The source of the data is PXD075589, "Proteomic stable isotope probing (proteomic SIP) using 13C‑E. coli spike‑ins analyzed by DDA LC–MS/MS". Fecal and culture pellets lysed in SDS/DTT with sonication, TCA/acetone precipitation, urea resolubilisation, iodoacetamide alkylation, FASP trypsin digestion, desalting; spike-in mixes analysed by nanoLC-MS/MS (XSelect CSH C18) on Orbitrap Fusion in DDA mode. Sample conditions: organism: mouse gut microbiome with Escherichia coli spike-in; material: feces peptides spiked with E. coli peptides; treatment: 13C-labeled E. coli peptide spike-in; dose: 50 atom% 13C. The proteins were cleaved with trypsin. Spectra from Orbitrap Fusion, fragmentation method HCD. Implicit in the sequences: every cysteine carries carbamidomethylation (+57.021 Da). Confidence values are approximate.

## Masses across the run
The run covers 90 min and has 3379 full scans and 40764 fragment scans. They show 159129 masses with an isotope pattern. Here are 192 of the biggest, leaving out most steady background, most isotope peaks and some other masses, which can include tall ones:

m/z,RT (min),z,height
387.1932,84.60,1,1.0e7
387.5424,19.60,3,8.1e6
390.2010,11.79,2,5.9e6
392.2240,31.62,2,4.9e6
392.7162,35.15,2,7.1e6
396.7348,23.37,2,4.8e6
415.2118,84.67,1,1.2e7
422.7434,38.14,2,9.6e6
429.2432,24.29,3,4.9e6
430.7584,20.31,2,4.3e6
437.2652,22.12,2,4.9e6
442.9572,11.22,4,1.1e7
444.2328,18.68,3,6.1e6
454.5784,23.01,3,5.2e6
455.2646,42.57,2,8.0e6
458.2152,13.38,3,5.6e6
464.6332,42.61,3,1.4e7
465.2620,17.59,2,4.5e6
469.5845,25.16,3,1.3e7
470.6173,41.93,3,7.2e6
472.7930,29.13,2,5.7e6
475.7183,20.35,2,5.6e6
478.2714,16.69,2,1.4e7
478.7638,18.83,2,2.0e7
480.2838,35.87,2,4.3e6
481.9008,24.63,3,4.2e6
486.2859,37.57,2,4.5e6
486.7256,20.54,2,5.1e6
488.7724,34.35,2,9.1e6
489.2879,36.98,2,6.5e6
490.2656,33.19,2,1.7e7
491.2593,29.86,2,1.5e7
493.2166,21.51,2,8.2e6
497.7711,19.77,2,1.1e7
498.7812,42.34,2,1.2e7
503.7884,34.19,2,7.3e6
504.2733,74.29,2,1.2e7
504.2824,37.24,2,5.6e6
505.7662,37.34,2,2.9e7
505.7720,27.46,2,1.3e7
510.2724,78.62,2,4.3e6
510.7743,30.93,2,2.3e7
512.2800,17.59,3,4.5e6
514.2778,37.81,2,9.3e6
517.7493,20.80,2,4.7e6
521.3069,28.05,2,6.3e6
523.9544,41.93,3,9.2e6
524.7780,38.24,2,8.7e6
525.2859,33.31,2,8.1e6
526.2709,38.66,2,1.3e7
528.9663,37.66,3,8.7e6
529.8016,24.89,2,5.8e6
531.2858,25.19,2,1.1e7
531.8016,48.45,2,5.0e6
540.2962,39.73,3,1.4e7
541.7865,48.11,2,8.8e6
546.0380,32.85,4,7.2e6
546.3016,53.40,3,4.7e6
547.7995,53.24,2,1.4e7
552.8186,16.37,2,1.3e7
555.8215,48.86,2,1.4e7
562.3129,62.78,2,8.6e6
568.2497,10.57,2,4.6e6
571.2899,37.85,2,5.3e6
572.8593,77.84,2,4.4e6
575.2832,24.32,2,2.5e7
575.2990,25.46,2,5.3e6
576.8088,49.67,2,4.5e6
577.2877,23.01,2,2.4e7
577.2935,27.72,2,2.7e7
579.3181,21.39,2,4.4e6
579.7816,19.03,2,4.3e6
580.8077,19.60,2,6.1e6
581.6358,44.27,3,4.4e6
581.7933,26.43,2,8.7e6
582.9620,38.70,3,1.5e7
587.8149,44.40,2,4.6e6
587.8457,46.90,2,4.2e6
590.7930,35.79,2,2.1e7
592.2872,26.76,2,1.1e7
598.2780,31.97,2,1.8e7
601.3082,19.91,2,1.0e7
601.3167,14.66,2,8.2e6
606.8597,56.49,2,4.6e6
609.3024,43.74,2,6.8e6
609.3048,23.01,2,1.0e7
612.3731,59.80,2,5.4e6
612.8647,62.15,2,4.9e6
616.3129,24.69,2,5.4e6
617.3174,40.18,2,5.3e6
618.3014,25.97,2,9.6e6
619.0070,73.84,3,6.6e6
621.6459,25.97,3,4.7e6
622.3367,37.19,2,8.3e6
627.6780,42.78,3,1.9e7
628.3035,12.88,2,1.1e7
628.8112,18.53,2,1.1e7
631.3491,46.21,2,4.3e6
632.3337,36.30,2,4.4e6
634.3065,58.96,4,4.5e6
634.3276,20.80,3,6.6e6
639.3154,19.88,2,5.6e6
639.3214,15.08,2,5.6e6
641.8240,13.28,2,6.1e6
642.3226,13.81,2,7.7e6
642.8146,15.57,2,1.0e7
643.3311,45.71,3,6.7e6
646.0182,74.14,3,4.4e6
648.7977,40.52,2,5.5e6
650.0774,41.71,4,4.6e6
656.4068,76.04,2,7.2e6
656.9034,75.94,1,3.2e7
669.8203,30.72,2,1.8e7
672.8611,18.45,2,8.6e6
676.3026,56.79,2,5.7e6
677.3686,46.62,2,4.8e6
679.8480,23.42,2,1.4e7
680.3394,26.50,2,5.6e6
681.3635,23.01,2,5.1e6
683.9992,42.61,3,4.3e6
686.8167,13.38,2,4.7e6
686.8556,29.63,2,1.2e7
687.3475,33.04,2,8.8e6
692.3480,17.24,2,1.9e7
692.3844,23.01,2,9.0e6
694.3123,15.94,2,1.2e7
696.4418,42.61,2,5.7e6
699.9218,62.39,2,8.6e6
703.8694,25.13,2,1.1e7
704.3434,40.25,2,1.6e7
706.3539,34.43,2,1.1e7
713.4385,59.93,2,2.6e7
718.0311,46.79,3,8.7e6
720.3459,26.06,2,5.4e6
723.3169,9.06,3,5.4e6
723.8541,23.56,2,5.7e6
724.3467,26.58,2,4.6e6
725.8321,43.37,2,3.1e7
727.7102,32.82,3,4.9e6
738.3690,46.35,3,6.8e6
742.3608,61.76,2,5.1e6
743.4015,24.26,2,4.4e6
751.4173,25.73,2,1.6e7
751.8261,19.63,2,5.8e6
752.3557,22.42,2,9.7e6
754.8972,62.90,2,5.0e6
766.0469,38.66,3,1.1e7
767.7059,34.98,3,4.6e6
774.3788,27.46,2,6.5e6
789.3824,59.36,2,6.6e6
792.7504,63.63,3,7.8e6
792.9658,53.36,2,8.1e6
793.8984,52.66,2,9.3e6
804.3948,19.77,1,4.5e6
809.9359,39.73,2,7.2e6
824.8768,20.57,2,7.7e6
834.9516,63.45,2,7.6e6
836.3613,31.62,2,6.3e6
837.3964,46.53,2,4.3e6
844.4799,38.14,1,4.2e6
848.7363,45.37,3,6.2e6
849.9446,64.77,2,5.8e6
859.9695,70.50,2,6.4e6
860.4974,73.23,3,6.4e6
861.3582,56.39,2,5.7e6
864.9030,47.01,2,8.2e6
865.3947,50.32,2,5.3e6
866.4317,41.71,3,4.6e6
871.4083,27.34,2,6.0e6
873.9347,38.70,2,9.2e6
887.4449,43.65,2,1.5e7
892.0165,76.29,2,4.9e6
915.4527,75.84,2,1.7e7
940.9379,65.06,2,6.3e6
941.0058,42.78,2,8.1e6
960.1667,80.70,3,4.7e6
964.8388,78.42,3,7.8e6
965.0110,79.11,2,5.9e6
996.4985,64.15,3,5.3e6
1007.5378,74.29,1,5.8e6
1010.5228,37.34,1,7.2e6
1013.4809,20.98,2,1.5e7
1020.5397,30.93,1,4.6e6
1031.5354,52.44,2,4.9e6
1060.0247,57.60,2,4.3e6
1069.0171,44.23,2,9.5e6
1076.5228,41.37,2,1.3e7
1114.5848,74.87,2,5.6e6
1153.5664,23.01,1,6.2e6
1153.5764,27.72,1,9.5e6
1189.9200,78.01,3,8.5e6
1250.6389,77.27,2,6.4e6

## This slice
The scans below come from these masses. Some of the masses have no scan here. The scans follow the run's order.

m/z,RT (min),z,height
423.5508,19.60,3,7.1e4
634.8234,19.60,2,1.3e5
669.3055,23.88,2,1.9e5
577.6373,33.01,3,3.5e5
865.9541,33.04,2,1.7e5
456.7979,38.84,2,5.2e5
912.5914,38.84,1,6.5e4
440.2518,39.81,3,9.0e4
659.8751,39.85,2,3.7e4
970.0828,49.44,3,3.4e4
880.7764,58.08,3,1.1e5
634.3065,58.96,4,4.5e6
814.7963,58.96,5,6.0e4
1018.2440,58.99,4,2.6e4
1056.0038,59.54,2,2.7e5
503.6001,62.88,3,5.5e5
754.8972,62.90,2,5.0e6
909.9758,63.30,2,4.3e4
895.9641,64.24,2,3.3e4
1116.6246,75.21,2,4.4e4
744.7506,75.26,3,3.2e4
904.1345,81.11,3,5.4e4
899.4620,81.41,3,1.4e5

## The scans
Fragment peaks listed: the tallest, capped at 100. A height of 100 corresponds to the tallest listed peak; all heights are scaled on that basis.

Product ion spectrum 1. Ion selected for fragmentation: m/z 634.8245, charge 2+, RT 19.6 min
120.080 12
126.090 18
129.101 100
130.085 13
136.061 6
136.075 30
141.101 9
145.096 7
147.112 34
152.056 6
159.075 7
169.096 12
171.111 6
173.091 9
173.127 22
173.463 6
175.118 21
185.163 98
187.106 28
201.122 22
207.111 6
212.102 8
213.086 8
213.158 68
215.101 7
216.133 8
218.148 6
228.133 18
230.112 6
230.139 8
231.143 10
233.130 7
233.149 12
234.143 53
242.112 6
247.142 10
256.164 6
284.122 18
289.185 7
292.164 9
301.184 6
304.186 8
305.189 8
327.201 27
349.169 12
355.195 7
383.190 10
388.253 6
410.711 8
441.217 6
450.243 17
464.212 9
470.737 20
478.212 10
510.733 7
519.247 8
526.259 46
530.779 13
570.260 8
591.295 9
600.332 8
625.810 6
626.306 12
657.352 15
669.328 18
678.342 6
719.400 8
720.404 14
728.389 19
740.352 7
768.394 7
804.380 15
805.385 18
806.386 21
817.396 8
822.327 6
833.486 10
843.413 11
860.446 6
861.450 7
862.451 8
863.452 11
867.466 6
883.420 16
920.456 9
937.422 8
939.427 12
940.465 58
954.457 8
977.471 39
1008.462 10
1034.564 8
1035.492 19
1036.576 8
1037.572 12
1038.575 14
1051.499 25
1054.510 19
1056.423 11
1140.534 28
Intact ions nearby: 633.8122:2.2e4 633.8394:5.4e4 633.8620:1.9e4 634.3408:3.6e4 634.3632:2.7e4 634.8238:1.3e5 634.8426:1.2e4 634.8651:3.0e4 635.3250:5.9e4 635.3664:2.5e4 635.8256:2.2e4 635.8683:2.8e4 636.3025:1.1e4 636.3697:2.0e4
Explained peaks: 147.112: y1 | 234.143: y2 | 349.169: y3 | 478.212: y4 | 591.295: y5 | 977.471: y9 | 1140.534: y10 | 292.164: b2 | 464.212: b4 | 678.342: b6 | 1035.492: b9 | 129.101: y1-H2O | 130.085: y1-NH3 | 216.133: y2-H2O | 625.810: parent-H2O^2 | 626.306: parent-NH3^2 | 136.075: Imm-Y
Sequence: KYGDTLLEDSK, 99%

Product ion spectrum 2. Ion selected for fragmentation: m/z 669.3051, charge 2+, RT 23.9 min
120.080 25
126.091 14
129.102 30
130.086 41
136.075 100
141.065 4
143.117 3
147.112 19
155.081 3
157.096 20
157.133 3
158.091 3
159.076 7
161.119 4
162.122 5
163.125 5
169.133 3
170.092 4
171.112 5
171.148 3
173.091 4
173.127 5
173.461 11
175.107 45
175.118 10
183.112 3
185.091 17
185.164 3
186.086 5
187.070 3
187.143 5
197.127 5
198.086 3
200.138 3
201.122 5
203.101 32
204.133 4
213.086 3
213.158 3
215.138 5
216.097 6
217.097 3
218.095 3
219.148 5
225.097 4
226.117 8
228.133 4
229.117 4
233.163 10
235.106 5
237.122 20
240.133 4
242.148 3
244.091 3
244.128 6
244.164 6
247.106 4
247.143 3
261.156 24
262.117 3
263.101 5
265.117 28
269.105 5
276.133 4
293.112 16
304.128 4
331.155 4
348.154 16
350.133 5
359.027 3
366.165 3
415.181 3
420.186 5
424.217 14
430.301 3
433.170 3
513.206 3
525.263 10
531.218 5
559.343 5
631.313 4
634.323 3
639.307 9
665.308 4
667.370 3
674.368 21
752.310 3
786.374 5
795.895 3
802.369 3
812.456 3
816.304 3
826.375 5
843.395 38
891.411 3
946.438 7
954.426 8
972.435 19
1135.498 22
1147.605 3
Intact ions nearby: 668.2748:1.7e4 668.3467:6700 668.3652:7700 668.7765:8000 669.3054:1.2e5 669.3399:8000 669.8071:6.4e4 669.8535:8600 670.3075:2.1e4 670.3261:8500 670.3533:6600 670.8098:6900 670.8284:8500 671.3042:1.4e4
Explained peaks: 147.112: y1 | 261.156: y2 | 424.217: y3 | 525.263: y4 | 639.307: y5 | 786.374: y6 | 843.395: y7 | 972.435: y8 | 1135.498: y9 | 203.101: b2 | 366.165: b3 | 129.102: y1-H2O | 130.086: y1-NH3 | 244.128: y2-NH3 | 826.375: y7-NH3 | 954.426: y8-H2O | 185.091: b2-H2O | 348.154: b3-H2O | 175.107: a2 | 159.076: internal EG-CO | 187.070: internal EG | 198.086: internal NT-H2O | 216.097: internal NT | 237.122: internal TY-CO | 247.106: internal TY-H2O | 262.117: internal FN | 265.117: internal TY | 293.112: internal YE | 350.133: internal YEG | 420.186: internal GFNT | 120.080: Imm-F | 136.075: Imm-Y
Sequence: TTYEGFNTYNK, 99%

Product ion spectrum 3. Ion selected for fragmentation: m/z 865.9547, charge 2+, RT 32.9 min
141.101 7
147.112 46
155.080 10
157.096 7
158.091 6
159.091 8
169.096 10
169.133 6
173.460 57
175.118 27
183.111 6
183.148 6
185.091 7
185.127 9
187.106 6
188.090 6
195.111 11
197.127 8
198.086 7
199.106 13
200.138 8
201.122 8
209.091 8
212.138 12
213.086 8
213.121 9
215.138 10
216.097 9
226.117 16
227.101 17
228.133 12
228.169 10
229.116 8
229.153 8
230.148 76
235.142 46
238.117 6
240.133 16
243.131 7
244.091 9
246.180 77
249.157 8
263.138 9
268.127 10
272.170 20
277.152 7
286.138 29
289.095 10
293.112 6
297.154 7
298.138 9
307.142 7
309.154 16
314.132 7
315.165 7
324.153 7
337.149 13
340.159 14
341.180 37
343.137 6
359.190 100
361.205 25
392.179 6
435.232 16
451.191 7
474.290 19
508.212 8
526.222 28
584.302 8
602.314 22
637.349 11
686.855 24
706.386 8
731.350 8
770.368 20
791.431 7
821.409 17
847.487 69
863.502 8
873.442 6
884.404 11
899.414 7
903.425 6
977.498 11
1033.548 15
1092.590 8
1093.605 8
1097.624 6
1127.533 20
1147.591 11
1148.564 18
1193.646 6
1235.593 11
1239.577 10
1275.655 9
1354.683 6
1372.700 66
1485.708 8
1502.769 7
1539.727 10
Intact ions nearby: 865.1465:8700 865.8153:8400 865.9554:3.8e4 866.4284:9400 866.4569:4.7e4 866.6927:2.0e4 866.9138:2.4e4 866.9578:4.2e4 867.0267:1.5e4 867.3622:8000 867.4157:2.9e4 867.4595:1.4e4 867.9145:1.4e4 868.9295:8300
Explained peaks: 147.112: y1 | 246.180: y2 | 361.205: y3 | 474.290: y4 | 637.349: y5 | 847.487: y7 | 1033.548: y9 | 1147.591: y10 | 1275.655: y12 | 1372.700: y13 | 686.855: y13^2 | 230.148: b2 | 359.190: b3 | 584.302: b6 | 884.404: b9 | 1485.708: b14 | 228.169: y2-H2O | 229.153: y2-NH3 | 1354.683: y13-H2O | 212.138: b2-H2O | 213.121: b2-NH3 | 341.180: b3-H2O | 155.080: internal PG | 199.106: internal EP-CO | 201.122: internal LD-CO | 209.091: internal EP-H2O | 226.117: internal PGA | 227.101: internal EP | 229.116: internal LD | 249.157: internal LY-CO | 277.152: internal LY | 340.159: internal PGAN | 392.179: internal YLD | 526.222: internal PGANGE | 602.314: internal PLYLD
Sequence: TKEPGANGEPLYLDVK, 99%

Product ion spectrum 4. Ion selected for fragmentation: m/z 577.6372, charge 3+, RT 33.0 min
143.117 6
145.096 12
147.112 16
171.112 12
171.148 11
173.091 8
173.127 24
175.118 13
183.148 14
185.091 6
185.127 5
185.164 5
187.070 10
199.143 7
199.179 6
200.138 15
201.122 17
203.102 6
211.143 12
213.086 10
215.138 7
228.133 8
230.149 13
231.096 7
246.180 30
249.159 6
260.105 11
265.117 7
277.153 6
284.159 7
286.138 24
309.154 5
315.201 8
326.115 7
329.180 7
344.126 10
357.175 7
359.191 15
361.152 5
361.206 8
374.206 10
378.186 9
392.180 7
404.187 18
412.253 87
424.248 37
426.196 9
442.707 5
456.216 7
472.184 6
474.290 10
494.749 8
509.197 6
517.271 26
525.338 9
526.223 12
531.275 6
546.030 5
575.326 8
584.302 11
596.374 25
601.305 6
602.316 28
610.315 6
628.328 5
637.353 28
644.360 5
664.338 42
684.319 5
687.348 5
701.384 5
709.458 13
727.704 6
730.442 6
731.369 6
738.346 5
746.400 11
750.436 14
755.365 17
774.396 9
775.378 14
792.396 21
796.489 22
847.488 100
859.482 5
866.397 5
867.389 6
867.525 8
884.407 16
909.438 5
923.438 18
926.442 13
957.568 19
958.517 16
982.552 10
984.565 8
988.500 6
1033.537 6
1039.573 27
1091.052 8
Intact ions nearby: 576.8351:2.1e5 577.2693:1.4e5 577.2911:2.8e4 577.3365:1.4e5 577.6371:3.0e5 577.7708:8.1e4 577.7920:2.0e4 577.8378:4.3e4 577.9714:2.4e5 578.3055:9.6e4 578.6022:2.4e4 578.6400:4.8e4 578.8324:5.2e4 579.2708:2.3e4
Same neutral mass as scan 3, in a different charge state and at about the same time. Recurring here: that scan's b6, b9, y1, y2, y3, y4, y5 and y7.
Explained peaks: 147.112: y1 | 246.180: y2 | 361.206: y3 | 474.290: y4 | 637.353: y5 | 750.436: y6 | 847.488: y7 | 424.248: y7^2 | 230.149: b2 | 359.191: b3 | 584.302: b6 | 755.365: b8 | 378.186: b8^2 | 884.407: b9 | 442.707: b9^2 | 958.517: y8-H2O | 601.305: y11-NH3^2 | 866.397: b9-H2O | 374.206: internal PLY | 392.180: internal YLD | 526.223: internal PGANGE | 602.316: internal PLYLD | 701.384: internal PLYLDV
Sequence: TKEPGANGEPLYLDVK, 99%

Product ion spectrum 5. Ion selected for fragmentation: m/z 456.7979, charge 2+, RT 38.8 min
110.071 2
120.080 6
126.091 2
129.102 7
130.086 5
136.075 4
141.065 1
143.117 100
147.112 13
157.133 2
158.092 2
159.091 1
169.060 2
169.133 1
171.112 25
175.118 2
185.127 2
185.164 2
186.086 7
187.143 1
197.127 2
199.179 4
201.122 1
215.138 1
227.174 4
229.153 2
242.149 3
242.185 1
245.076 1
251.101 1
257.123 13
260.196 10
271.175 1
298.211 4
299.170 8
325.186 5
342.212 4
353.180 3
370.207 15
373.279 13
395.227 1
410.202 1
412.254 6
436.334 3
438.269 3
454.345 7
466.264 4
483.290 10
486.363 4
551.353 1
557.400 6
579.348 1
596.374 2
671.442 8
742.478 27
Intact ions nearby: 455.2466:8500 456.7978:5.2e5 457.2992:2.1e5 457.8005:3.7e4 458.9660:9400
Explained peaks: 147.112: y1 | 260.196: y2 | 373.279: y3 | 486.363: y4 | 557.400: y5 | 671.442: y6 | 742.478: y7 | 171.112: b2 | 242.149: b3 | 129.102: y1-H2O | 130.086: y1-NH3 | 242.185: y2-H2O | 410.202: b5-NH3 | 143.117: a2 | 157.133: internal IA-CO | 158.092: internal AN-CO | 185.127: internal IA | 186.086: internal AN | 199.179: internal IL-CO | 227.174: internal IL | 257.123: internal ANA | 298.211: internal AIL | 299.170: internal IAN | 370.207: internal IANA | 412.254: internal NAIL
Sequence: GIANAILIK, 99%

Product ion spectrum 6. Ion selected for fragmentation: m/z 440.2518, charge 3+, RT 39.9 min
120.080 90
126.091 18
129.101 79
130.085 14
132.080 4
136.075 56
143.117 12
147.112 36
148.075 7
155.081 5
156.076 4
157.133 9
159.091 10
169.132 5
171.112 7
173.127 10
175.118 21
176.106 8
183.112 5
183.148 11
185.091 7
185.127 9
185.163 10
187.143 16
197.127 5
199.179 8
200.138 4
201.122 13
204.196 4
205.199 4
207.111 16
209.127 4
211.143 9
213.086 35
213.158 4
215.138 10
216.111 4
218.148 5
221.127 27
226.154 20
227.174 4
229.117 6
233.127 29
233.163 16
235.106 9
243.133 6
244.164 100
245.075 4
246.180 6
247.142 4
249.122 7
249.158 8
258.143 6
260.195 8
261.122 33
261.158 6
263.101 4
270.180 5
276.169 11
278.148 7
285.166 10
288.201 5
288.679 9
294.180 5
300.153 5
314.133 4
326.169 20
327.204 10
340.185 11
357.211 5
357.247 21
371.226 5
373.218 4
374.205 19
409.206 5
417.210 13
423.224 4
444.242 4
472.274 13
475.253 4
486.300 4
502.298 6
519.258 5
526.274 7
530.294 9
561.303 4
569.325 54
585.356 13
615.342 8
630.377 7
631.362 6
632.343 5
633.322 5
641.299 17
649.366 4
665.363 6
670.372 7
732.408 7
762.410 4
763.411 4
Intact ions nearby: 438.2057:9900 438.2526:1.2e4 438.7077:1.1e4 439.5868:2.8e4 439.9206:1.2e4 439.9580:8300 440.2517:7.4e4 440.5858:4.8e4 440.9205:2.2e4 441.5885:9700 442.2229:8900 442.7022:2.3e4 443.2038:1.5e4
Explained peaks: 147.112: y1 | 244.164: y2 | 357.247: y3 | 472.274: y4 | 569.325: y5 | 285.166: y5^2 | 670.372: y6 | 276.169: b2 | 373.218: b3 | 649.366: b5 | 129.101: y1-H2O | 130.085: y1-NH3 | 226.154: y2-H2O | 519.258: b4-NH3 | 631.362: b5-H2O | 632.343: b5-NH3 | 732.408: b6-H2O | 314.133: internal TPD | 326.169: internal PDL | 374.205: internal PYL | 423.224: internal PDLP | 475.253: internal PYLT | 502.298: internal KPYL | 120.080: Imm-F | 136.075: Imm-Y
Sequence: FKPYLTPDLPK, 99%

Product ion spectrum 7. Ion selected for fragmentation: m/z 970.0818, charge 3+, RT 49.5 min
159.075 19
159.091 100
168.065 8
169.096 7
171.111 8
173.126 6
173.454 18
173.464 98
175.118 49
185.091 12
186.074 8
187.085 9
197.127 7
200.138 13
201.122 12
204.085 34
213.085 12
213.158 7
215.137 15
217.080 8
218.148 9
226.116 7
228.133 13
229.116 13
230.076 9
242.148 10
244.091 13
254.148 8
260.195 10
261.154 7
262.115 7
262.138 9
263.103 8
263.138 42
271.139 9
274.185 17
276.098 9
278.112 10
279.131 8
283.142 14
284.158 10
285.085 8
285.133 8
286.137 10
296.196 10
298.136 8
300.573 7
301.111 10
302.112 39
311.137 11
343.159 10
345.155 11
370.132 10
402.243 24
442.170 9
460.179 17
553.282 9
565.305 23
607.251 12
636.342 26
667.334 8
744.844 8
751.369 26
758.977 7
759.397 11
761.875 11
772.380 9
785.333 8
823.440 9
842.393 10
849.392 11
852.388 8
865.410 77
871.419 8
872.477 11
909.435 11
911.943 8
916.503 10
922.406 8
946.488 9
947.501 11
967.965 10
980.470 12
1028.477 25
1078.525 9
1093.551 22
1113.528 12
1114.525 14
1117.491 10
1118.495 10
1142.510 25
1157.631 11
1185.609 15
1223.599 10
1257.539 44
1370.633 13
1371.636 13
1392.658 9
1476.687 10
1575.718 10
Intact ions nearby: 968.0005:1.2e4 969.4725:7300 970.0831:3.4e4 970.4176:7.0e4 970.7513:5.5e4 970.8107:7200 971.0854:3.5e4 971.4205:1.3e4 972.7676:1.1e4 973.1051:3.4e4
Explained peaks: 175.118: y1 | 274.185: y2 | 402.243: y3 | 565.305: y4 | 636.342: y5 | 751.369: y6 | 865.410: y7 | 1028.477: y8 | 1142.510: y9 | 1257.539: y10 | 1370.633: y11 | 159.075: b2 | 345.155: b3 | 460.179: b4 | 607.251: b5 | 442.170: b4-H2O | 301.111: internal NGE | 343.159: internal IDN | 159.091: Imm-W | 1371.636: y11+i
Sequence: SAWDFNDNKCNGEIDNYNDAYQVR, 99%

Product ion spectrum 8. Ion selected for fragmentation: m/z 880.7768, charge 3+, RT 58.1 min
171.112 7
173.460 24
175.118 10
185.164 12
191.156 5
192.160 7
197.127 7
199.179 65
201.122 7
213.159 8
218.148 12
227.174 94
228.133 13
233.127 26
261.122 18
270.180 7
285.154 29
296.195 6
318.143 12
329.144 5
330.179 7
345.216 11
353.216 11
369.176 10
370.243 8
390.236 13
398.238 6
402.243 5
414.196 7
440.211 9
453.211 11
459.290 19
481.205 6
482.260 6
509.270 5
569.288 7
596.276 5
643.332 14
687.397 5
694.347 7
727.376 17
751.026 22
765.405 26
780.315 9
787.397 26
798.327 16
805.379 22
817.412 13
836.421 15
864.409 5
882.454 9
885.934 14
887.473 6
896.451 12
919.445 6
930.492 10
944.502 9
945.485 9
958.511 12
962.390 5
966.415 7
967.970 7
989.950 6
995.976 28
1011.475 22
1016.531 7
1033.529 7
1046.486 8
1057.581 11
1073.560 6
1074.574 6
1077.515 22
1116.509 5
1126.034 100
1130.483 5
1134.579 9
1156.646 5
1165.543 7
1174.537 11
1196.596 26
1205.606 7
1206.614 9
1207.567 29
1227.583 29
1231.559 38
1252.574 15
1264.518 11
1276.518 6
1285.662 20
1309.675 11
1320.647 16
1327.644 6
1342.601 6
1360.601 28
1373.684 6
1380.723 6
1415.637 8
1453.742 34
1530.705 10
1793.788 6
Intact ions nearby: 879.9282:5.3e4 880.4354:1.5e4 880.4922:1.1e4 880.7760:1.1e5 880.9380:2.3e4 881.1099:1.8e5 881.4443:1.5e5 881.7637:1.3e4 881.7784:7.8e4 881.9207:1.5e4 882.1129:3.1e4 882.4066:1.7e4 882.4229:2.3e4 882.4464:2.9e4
Explained peaks: 218.148: y2 | 459.290: y4 | 687.397: y6 | 945.485: y8 | 1285.662: y11 | 643.332: y11^2 | 1453.742: y13 | 727.376: y13^2 | 885.934: y16^2 | 995.976: y18^2 | 1077.515: y19^2 | 1126.034: y20^2 | 751.026: y20^3 | 1207.567: y21^2 | 805.379: y21^3 | 227.174: b2 | 390.236: b3 | 201.122: y2-NH3 | 199.179: a2 | 1320.647: parent^2 | 318.143: internal PYG | 481.205: internal YPYG | 509.270: internal PAPDK
Sequence: LLYPYGYTSEPAPDKEELDQLAK, 99%

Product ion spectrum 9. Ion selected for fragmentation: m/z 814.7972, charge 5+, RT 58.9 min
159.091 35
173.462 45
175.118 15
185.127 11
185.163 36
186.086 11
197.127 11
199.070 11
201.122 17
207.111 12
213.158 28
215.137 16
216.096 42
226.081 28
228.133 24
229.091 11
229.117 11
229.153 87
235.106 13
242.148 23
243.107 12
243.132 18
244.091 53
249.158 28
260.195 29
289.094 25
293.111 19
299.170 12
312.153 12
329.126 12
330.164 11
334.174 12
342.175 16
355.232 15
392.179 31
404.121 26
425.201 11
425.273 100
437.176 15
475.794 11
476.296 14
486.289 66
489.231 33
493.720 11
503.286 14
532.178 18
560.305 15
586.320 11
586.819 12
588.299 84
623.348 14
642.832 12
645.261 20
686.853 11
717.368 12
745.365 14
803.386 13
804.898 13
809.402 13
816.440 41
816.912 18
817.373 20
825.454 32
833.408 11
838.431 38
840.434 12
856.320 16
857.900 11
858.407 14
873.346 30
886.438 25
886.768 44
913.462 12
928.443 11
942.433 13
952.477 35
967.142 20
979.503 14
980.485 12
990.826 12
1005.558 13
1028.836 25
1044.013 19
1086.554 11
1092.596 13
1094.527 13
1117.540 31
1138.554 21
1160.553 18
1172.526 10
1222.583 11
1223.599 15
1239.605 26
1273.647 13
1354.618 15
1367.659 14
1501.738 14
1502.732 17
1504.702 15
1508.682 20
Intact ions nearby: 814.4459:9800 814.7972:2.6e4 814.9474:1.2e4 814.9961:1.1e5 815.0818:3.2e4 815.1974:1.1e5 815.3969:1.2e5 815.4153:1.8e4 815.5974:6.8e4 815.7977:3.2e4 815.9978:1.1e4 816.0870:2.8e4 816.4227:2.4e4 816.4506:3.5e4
Explained peaks: 260.195: y2 | 486.289: y4 | 623.348: y5 | 838.431: y7 | 952.477: y8 | 1138.554: y9 | 1239.605: y10 | 1367.659: y11 | 886.438: y23^3 | 967.142: y25^3 | 990.826: y26^3 | 1028.836: y27^3 | 244.091: b2 | 404.121: b3 | 532.178: b4 | 645.261: b5 | 873.346: b7 | 1222.583: y10-NH3 | 226.081: b2-H2O | 856.320: b7-NH3 | 216.096: a2 | 228.133: internal GGL | 299.170: internal LNA | 342.175: internal LNN | 355.232: internal LIQ | 159.091: Imm-W | 886.768: y23^3+i
Sequence: NECQLNNLNALEPDHRVESEGGLIQTWNSQHPELK, 99%

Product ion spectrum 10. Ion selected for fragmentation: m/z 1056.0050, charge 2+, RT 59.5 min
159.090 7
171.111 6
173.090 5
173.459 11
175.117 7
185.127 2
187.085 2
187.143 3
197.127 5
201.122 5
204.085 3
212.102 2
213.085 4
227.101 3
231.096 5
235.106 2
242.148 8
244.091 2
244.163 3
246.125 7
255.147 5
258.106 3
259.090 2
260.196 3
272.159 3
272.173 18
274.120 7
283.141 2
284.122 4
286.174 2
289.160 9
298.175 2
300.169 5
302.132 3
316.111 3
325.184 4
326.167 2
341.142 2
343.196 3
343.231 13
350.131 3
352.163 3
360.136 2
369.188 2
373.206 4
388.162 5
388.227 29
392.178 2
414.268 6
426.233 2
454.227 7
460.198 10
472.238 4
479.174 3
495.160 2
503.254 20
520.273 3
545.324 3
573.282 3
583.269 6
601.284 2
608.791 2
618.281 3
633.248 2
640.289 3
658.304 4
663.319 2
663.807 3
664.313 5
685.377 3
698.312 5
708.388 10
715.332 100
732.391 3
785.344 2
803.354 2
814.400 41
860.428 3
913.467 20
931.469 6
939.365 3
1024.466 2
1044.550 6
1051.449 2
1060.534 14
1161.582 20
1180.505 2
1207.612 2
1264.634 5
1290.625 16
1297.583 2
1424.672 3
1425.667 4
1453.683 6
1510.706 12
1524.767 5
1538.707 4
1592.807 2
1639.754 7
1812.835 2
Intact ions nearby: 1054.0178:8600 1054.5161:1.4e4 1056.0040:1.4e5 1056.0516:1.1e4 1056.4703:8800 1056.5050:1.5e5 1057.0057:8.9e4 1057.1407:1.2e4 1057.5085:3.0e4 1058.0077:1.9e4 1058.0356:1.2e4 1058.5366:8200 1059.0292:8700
Explained peaks: 343.231: y3 | 414.268: y4 | 860.428: y8 | 931.469: y9 | 1044.550: y10 | 1207.612: y11 | 1264.634: y12 | 1424.672: y13 | 1538.707: y14 | 300.169: b2 | 460.198: b3 | 573.282: b4 | 272.173: a2 | 159.090: Imm-W | 1425.667: y13+i
Sequence: WICLNCGYIAESETAPVK, 99%

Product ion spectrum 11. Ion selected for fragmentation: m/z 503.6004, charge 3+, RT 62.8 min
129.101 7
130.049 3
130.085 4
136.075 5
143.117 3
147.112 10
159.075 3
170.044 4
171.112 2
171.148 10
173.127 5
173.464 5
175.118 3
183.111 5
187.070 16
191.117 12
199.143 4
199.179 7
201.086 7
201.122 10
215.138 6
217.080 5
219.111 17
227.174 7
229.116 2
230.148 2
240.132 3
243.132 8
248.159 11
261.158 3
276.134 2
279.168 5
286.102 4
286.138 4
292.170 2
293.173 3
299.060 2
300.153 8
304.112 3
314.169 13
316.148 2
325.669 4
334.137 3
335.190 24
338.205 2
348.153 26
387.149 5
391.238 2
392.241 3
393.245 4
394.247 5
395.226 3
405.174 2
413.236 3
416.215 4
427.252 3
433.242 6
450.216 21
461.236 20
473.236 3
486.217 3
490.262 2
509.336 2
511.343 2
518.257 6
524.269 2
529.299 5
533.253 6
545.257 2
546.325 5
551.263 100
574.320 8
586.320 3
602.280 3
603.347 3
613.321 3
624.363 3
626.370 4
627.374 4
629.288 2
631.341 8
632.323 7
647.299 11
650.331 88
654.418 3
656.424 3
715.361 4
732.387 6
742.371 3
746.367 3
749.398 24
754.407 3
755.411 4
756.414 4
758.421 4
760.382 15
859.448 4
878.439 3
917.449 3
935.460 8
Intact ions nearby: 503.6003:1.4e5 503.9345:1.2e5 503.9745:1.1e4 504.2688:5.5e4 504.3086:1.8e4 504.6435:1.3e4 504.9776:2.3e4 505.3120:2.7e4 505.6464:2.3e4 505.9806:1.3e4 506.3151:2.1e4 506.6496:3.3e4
Explained peaks: 147.112: y1 | 248.159: y2 | 335.190: y3 | 450.216: y4 | 551.263: y5 | 276.134: y5^2 | 650.331: y6 | 325.669: y6^2 | 749.398: y7 | 878.439: y8 | 935.460: y9 | 219.111: b2 | 348.153: b3 | 461.236: b4 | 574.320: b5 | 631.341: b6 | 760.382: b7 | 859.448: b8 | 129.101: y1-H2O | 130.085: y1-NH3 | 230.148: y2-H2O | 533.253: y5-H2O | 632.323: y6-H2O | 917.449: y9-H2O | 742.371: b7-H2O | 191.117: a2 | 433.242: a4 | 546.325: a5 | 603.347: a6 | 732.387: a7 | 143.117: internal LG-CO | 159.075: internal GE-CO | 171.112: internal LG | 171.148: internal VV-CO | 173.127: internal VT-CO | 183.111: internal VT-H2O | 187.070: internal GE | 199.143: internal VV | 199.179: internal LL-CO | 201.086: internal AE | 201.122: internal VT | 215.138: internal EL-CO | 217.080: internal TN[+0.9840] | 227.174: internal LL | 229.116: internal EV | 243.132: internal EL | 286.102: internal TN[+0.9840]S-H2O | 286.138: internal GEV | 300.153: internal LGE | 304.112: internal TN[+0.9840]S | 314.169: internal AEL | 316.148: internal VTN[+0.9840] | 413.236: internal ELLG | 427.252: internal AELL
Sequence: FAELLGEVVTN[+0.9840]STK, 99%

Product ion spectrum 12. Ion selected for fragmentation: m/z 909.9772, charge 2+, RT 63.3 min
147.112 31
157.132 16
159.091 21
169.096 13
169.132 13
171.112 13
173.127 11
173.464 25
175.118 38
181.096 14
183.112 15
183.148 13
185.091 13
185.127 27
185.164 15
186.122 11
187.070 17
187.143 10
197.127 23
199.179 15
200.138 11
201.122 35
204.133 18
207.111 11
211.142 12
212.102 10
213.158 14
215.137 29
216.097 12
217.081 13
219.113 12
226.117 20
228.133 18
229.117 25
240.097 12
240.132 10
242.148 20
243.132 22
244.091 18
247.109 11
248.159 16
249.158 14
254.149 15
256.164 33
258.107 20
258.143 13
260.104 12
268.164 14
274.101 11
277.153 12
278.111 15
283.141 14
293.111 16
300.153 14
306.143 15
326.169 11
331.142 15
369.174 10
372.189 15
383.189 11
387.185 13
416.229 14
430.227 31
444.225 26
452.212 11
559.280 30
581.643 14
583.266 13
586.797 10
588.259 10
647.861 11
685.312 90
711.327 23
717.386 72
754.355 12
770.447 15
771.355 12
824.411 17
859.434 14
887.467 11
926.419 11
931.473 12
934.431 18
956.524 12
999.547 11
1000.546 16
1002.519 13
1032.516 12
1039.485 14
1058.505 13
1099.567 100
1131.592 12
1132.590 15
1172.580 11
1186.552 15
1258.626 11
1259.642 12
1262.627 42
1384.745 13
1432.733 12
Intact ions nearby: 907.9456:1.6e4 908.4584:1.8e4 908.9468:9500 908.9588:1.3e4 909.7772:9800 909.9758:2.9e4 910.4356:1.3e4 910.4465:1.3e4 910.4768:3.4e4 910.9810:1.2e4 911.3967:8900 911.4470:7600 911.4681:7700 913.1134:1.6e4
Explained peaks: 175.118: y1 | 717.386: y7 | 931.473: y9 | 1002.519: y10 | 1099.567: y11 | 1262.627: y12 | 1432.733: y14 | 185.127: b2 | 256.164: b3 | 444.225: b5 | 157.132: a2 | 416.229: a5 | 260.104: internal AMG | 268.164: internal PAV | 326.169: internal DPL | 331.142: internal AAMG | 383.189: internal PAVD
Sequence: IAAMGIYPAVDPLASSSR, 99%

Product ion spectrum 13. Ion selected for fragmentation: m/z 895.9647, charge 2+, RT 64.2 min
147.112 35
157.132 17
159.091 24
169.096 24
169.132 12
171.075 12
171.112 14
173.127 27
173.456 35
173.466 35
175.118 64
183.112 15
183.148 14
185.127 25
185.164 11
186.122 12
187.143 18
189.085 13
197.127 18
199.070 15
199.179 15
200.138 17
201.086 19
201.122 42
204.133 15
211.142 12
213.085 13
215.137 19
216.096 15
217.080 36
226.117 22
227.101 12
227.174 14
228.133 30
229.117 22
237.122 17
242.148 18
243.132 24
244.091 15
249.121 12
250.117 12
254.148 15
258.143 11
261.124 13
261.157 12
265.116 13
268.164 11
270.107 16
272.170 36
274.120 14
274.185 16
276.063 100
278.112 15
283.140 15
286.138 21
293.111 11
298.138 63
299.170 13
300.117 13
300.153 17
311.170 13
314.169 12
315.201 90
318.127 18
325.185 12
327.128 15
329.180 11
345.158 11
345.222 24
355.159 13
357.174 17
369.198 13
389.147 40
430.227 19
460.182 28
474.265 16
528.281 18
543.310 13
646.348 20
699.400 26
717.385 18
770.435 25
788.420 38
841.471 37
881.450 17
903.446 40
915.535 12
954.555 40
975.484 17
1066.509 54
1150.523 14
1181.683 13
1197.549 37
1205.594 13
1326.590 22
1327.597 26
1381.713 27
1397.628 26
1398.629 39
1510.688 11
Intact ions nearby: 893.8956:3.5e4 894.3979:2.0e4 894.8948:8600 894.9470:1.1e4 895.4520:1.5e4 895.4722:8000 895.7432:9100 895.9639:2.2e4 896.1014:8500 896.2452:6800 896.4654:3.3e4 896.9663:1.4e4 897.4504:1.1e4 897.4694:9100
Explained peaks: 147.112: y1 | 315.201: y3 | 430.227: y4 | 543.310: y5 | 699.400: y7 | 770.435: y8 | 841.471: y9 | 954.555: y10 | 1181.683: y12 | 217.080: b2 | 318.127: b3 | 200.138: y2-H2O | 201.122: y2-NH3 | 199.070: b2-H2O | 300.117: b3-H2O | 189.085: a2
Sequence: TDTYENLLAAGVIDPAK, 99%

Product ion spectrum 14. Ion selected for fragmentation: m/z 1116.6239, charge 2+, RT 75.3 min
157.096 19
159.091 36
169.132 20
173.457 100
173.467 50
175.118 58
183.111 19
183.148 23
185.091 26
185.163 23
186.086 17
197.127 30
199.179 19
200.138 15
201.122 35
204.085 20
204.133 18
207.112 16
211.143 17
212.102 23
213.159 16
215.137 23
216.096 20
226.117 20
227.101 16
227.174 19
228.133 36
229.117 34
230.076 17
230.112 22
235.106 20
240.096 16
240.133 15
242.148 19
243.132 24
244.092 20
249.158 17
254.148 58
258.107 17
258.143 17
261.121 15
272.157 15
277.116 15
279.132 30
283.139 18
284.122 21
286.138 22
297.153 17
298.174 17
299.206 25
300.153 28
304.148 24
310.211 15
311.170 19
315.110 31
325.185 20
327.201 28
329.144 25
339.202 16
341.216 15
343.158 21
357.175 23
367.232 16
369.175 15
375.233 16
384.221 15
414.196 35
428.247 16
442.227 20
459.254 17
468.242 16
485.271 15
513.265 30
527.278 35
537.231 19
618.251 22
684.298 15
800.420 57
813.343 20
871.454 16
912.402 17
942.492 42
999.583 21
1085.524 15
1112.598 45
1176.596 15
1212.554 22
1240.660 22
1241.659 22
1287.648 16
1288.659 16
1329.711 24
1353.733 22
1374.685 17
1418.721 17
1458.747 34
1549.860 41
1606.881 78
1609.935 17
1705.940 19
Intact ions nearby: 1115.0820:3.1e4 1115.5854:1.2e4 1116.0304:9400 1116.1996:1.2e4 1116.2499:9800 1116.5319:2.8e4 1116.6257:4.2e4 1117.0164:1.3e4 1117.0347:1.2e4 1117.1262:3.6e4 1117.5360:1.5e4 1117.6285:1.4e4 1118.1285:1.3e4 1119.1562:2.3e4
Explained peaks: 175.118: y1 | 375.233: y3 | 800.420: y7 | 871.454: y8 | 942.492: y9 | 1112.598: y11 | 1240.660: y12 | 1353.733: y13 | 1549.860: y15 | 1606.881: y16 | 1705.940: y17 | 228.133: b3 | 327.201: b4 | 527.278: b6 | 200.138: a3 | 299.206: a4 | 240.133: internal AAP | 242.148: internal GLA | 254.148: internal VGP | 286.138: internal GVQ[+0.9840] | 300.153: internal VQ[+0.9840]A | 310.211: internal PVL | 311.170: internal PVN | 325.185: internal AVGP | 329.144: internal VND | 339.202: internal AAPV | 341.216: internal VLQ | 343.158: internal NDL | 357.175: internal GVQ[+0.9840]A | 367.232: internal GPVL | 442.227: internal VNDL | 1241.659: y12+i
Sequence: LGGVQ[+0.9840]AVGPVLQGLAAPVNDLSR, 90%

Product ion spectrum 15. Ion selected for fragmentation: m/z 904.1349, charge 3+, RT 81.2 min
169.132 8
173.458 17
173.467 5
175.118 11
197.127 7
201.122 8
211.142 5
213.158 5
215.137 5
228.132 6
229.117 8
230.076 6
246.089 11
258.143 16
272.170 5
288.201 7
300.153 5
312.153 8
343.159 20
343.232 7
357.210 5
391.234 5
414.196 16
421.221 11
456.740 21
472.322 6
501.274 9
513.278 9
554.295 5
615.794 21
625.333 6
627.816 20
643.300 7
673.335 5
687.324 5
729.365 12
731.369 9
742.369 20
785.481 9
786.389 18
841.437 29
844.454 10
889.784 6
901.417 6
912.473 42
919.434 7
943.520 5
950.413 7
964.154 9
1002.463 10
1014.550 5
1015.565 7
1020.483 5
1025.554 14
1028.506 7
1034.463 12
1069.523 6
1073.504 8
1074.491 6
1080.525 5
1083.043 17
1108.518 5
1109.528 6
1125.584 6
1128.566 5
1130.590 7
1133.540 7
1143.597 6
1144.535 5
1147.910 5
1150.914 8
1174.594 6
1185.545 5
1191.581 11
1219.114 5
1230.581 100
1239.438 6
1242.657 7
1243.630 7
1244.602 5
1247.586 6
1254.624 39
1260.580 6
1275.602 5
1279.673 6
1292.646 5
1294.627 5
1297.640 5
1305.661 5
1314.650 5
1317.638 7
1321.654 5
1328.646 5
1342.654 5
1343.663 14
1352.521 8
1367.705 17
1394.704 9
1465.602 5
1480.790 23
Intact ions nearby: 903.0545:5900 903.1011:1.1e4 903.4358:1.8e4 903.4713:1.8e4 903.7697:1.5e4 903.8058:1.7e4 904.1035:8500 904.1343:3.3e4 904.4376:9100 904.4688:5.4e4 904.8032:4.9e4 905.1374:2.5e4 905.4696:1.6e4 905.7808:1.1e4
Explained peaks: 391.234: y3 | 554.295: y4 | 625.333: y5 | 919.434: y7 | 1034.463: y8 | 1230.581: y10 | 615.794: y10^2 | 1343.663: y11 | 786.389: y13^2 | 643.300: b5 | 742.369: b6 | 841.437: b7 | 421.221: b7^2 | 912.473: b8 | 456.740: b8^2 | 1025.554: b9 | 513.278: b9^2 | 1254.624: b11 | 627.816: b11^2 | 1367.705: b12 | 1480.790: b13 | 169.132: internal PV-CO | 197.127: internal PV | 201.122: internal EV-CO | 211.142: internal LP | 228.132: internal IN | 229.117: internal EV | 230.076: internal ND | 312.153: internal PVD | 343.159: internal IND | 414.196: internal AIND
Sequence: RDD[+14.0157]IEVVAINDLLPVDYMAYMLK, 35%; or RD[+14.0157]DIEVVAINDLLPVDYMAYMLK, 35%; or RDDIE[+14.0157]VVAINDLLPVDYMAYMLK, 15%; or R[+14.0157]DDIEVVAINDLLPVDYMAYMLK, 10%
The site of the modification is ambiguous.

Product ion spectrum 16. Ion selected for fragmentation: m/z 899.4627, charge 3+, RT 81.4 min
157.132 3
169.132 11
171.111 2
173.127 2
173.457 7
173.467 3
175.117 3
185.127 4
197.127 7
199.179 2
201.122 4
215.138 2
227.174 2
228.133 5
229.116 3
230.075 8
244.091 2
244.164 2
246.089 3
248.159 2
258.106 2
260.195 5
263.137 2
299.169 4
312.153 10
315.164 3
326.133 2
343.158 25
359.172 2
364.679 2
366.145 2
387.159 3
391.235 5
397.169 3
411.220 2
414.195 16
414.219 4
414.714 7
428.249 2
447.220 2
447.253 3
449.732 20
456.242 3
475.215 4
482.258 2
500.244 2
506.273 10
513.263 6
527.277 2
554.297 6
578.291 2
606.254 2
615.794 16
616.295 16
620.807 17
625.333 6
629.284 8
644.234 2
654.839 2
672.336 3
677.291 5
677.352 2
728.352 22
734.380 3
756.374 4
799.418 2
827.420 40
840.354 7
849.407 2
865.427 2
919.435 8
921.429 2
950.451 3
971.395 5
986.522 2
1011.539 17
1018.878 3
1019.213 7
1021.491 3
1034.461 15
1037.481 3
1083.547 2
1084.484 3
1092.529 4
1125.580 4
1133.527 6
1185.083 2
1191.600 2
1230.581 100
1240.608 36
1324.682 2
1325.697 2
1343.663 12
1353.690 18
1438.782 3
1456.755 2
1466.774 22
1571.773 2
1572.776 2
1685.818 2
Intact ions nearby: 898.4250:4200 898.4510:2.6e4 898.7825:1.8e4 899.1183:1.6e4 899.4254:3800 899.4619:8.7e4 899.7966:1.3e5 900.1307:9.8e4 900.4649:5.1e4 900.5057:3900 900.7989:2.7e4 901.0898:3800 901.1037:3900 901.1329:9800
Explained peaks: 260.195: y2 | 391.235: y3 | 554.297: y4 | 625.333: y5 | 756.374: y6 | 919.435: y7 | 1034.461: y8 | 1133.527: y9 | 1230.581: y10 | 615.794: y10^2 | 1343.663: y11 | 672.336: y11^2 | 1456.755: y12 | 1571.773: y13 | 1685.818: y14 | 387.159: b3 | 500.244: b4 | 629.284: b5 | 728.352: b6 | 364.679: b6^2 | 827.420: b7 | 449.732: b8^2 | 1011.539: b9 | 506.273: b9^2 | 1125.580: b10 | 1240.608: b11 | 620.807: b11^2 | 1353.690: b12 | 677.352: b12^2 | 1466.774: b13 | 1325.697: a12 | 1438.782: a13 | 157.132: internal AI-CO | 169.132: internal PV-CO | 171.111: internal VA | 185.127: internal AI | 197.127: internal PV | 199.179: internal LL-CO | 201.122: internal DI-CO | 227.174: internal LL | 228.133: internal IN | 229.116: internal DI | 230.075: internal ND | 299.169: internal AIN | 312.153: internal PVD | 343.158: internal IND | 366.145: internal YMA | 414.195: internal AIND | 456.242: internal INDL | 475.215: internal PVDY | 606.254: internal PVDYM | 677.291: internal PVDYMA | 616.295: y10^2+i | 1572.776: y13+i
Sequence: RDDIEVVAINDLLPVDYMAYMLK, 99%
Another precursor seems to contribute: NMITGAAQM[+15.9949]DGAILVVAATDGVMAQTK [z=3] - 246.089: b2 | 248.159: y2 | 359.172: b3 | 447.253: y4 | 578.291: y5 | 734.380: y7 | 849.407: y8 | 950.451: y9 | 1021.491: y10 | 1092.529: y11 | 1191.600: y12

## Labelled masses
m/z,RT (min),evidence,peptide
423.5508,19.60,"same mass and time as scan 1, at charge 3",KYGDTLLEDSK
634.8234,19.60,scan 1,KYGDTLLEDSK
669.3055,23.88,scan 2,TTYEGFNTYNK
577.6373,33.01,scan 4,TKEPGANGEPLYLDVK
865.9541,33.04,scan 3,TKEPGANGEPLYLDVK
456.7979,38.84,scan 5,GIANAILIK
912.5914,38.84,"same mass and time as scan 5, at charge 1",GIANAILIK
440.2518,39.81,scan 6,FKPYLTPDLPK
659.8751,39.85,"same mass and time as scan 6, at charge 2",FKPYLTPDLPK
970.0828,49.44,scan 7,SAWDFNDNKCNGEIDNYNDAYQVR
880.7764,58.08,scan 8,LLYPYGYTSEPAPDKEELDQLAK
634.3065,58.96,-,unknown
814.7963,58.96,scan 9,NECQLNNLNALEPDHRVESEGGLIQTWNSQHPELK
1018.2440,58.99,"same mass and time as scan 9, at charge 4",NECQLNNLNALEPDHRVESEGGLIQTWNSQHPELK
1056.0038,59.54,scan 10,WICLNCGYIAESETAPVK
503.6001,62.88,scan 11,FAELLGEVVTN[+0.9840]STK
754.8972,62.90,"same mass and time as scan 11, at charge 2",FAELLGEVVTN[+0.9840]STK
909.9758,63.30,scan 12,IAAMGIYPAVDPLASSSR
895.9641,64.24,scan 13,TDTYENLLAAGVIDPAK
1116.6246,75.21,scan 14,LGGVQ[+0.9840]AVGPVLQGLAAPVNDLSR
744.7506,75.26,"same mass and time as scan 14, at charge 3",LGGVQ[+0.9840]AVGPVLQGLAAPVNDLSR
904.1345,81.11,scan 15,RDD[+14.0157]IEVVAINDLLPVDYMAYMLK (site uncertain)
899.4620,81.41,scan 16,RDDIEVVAINDLLPVDYMAYMLK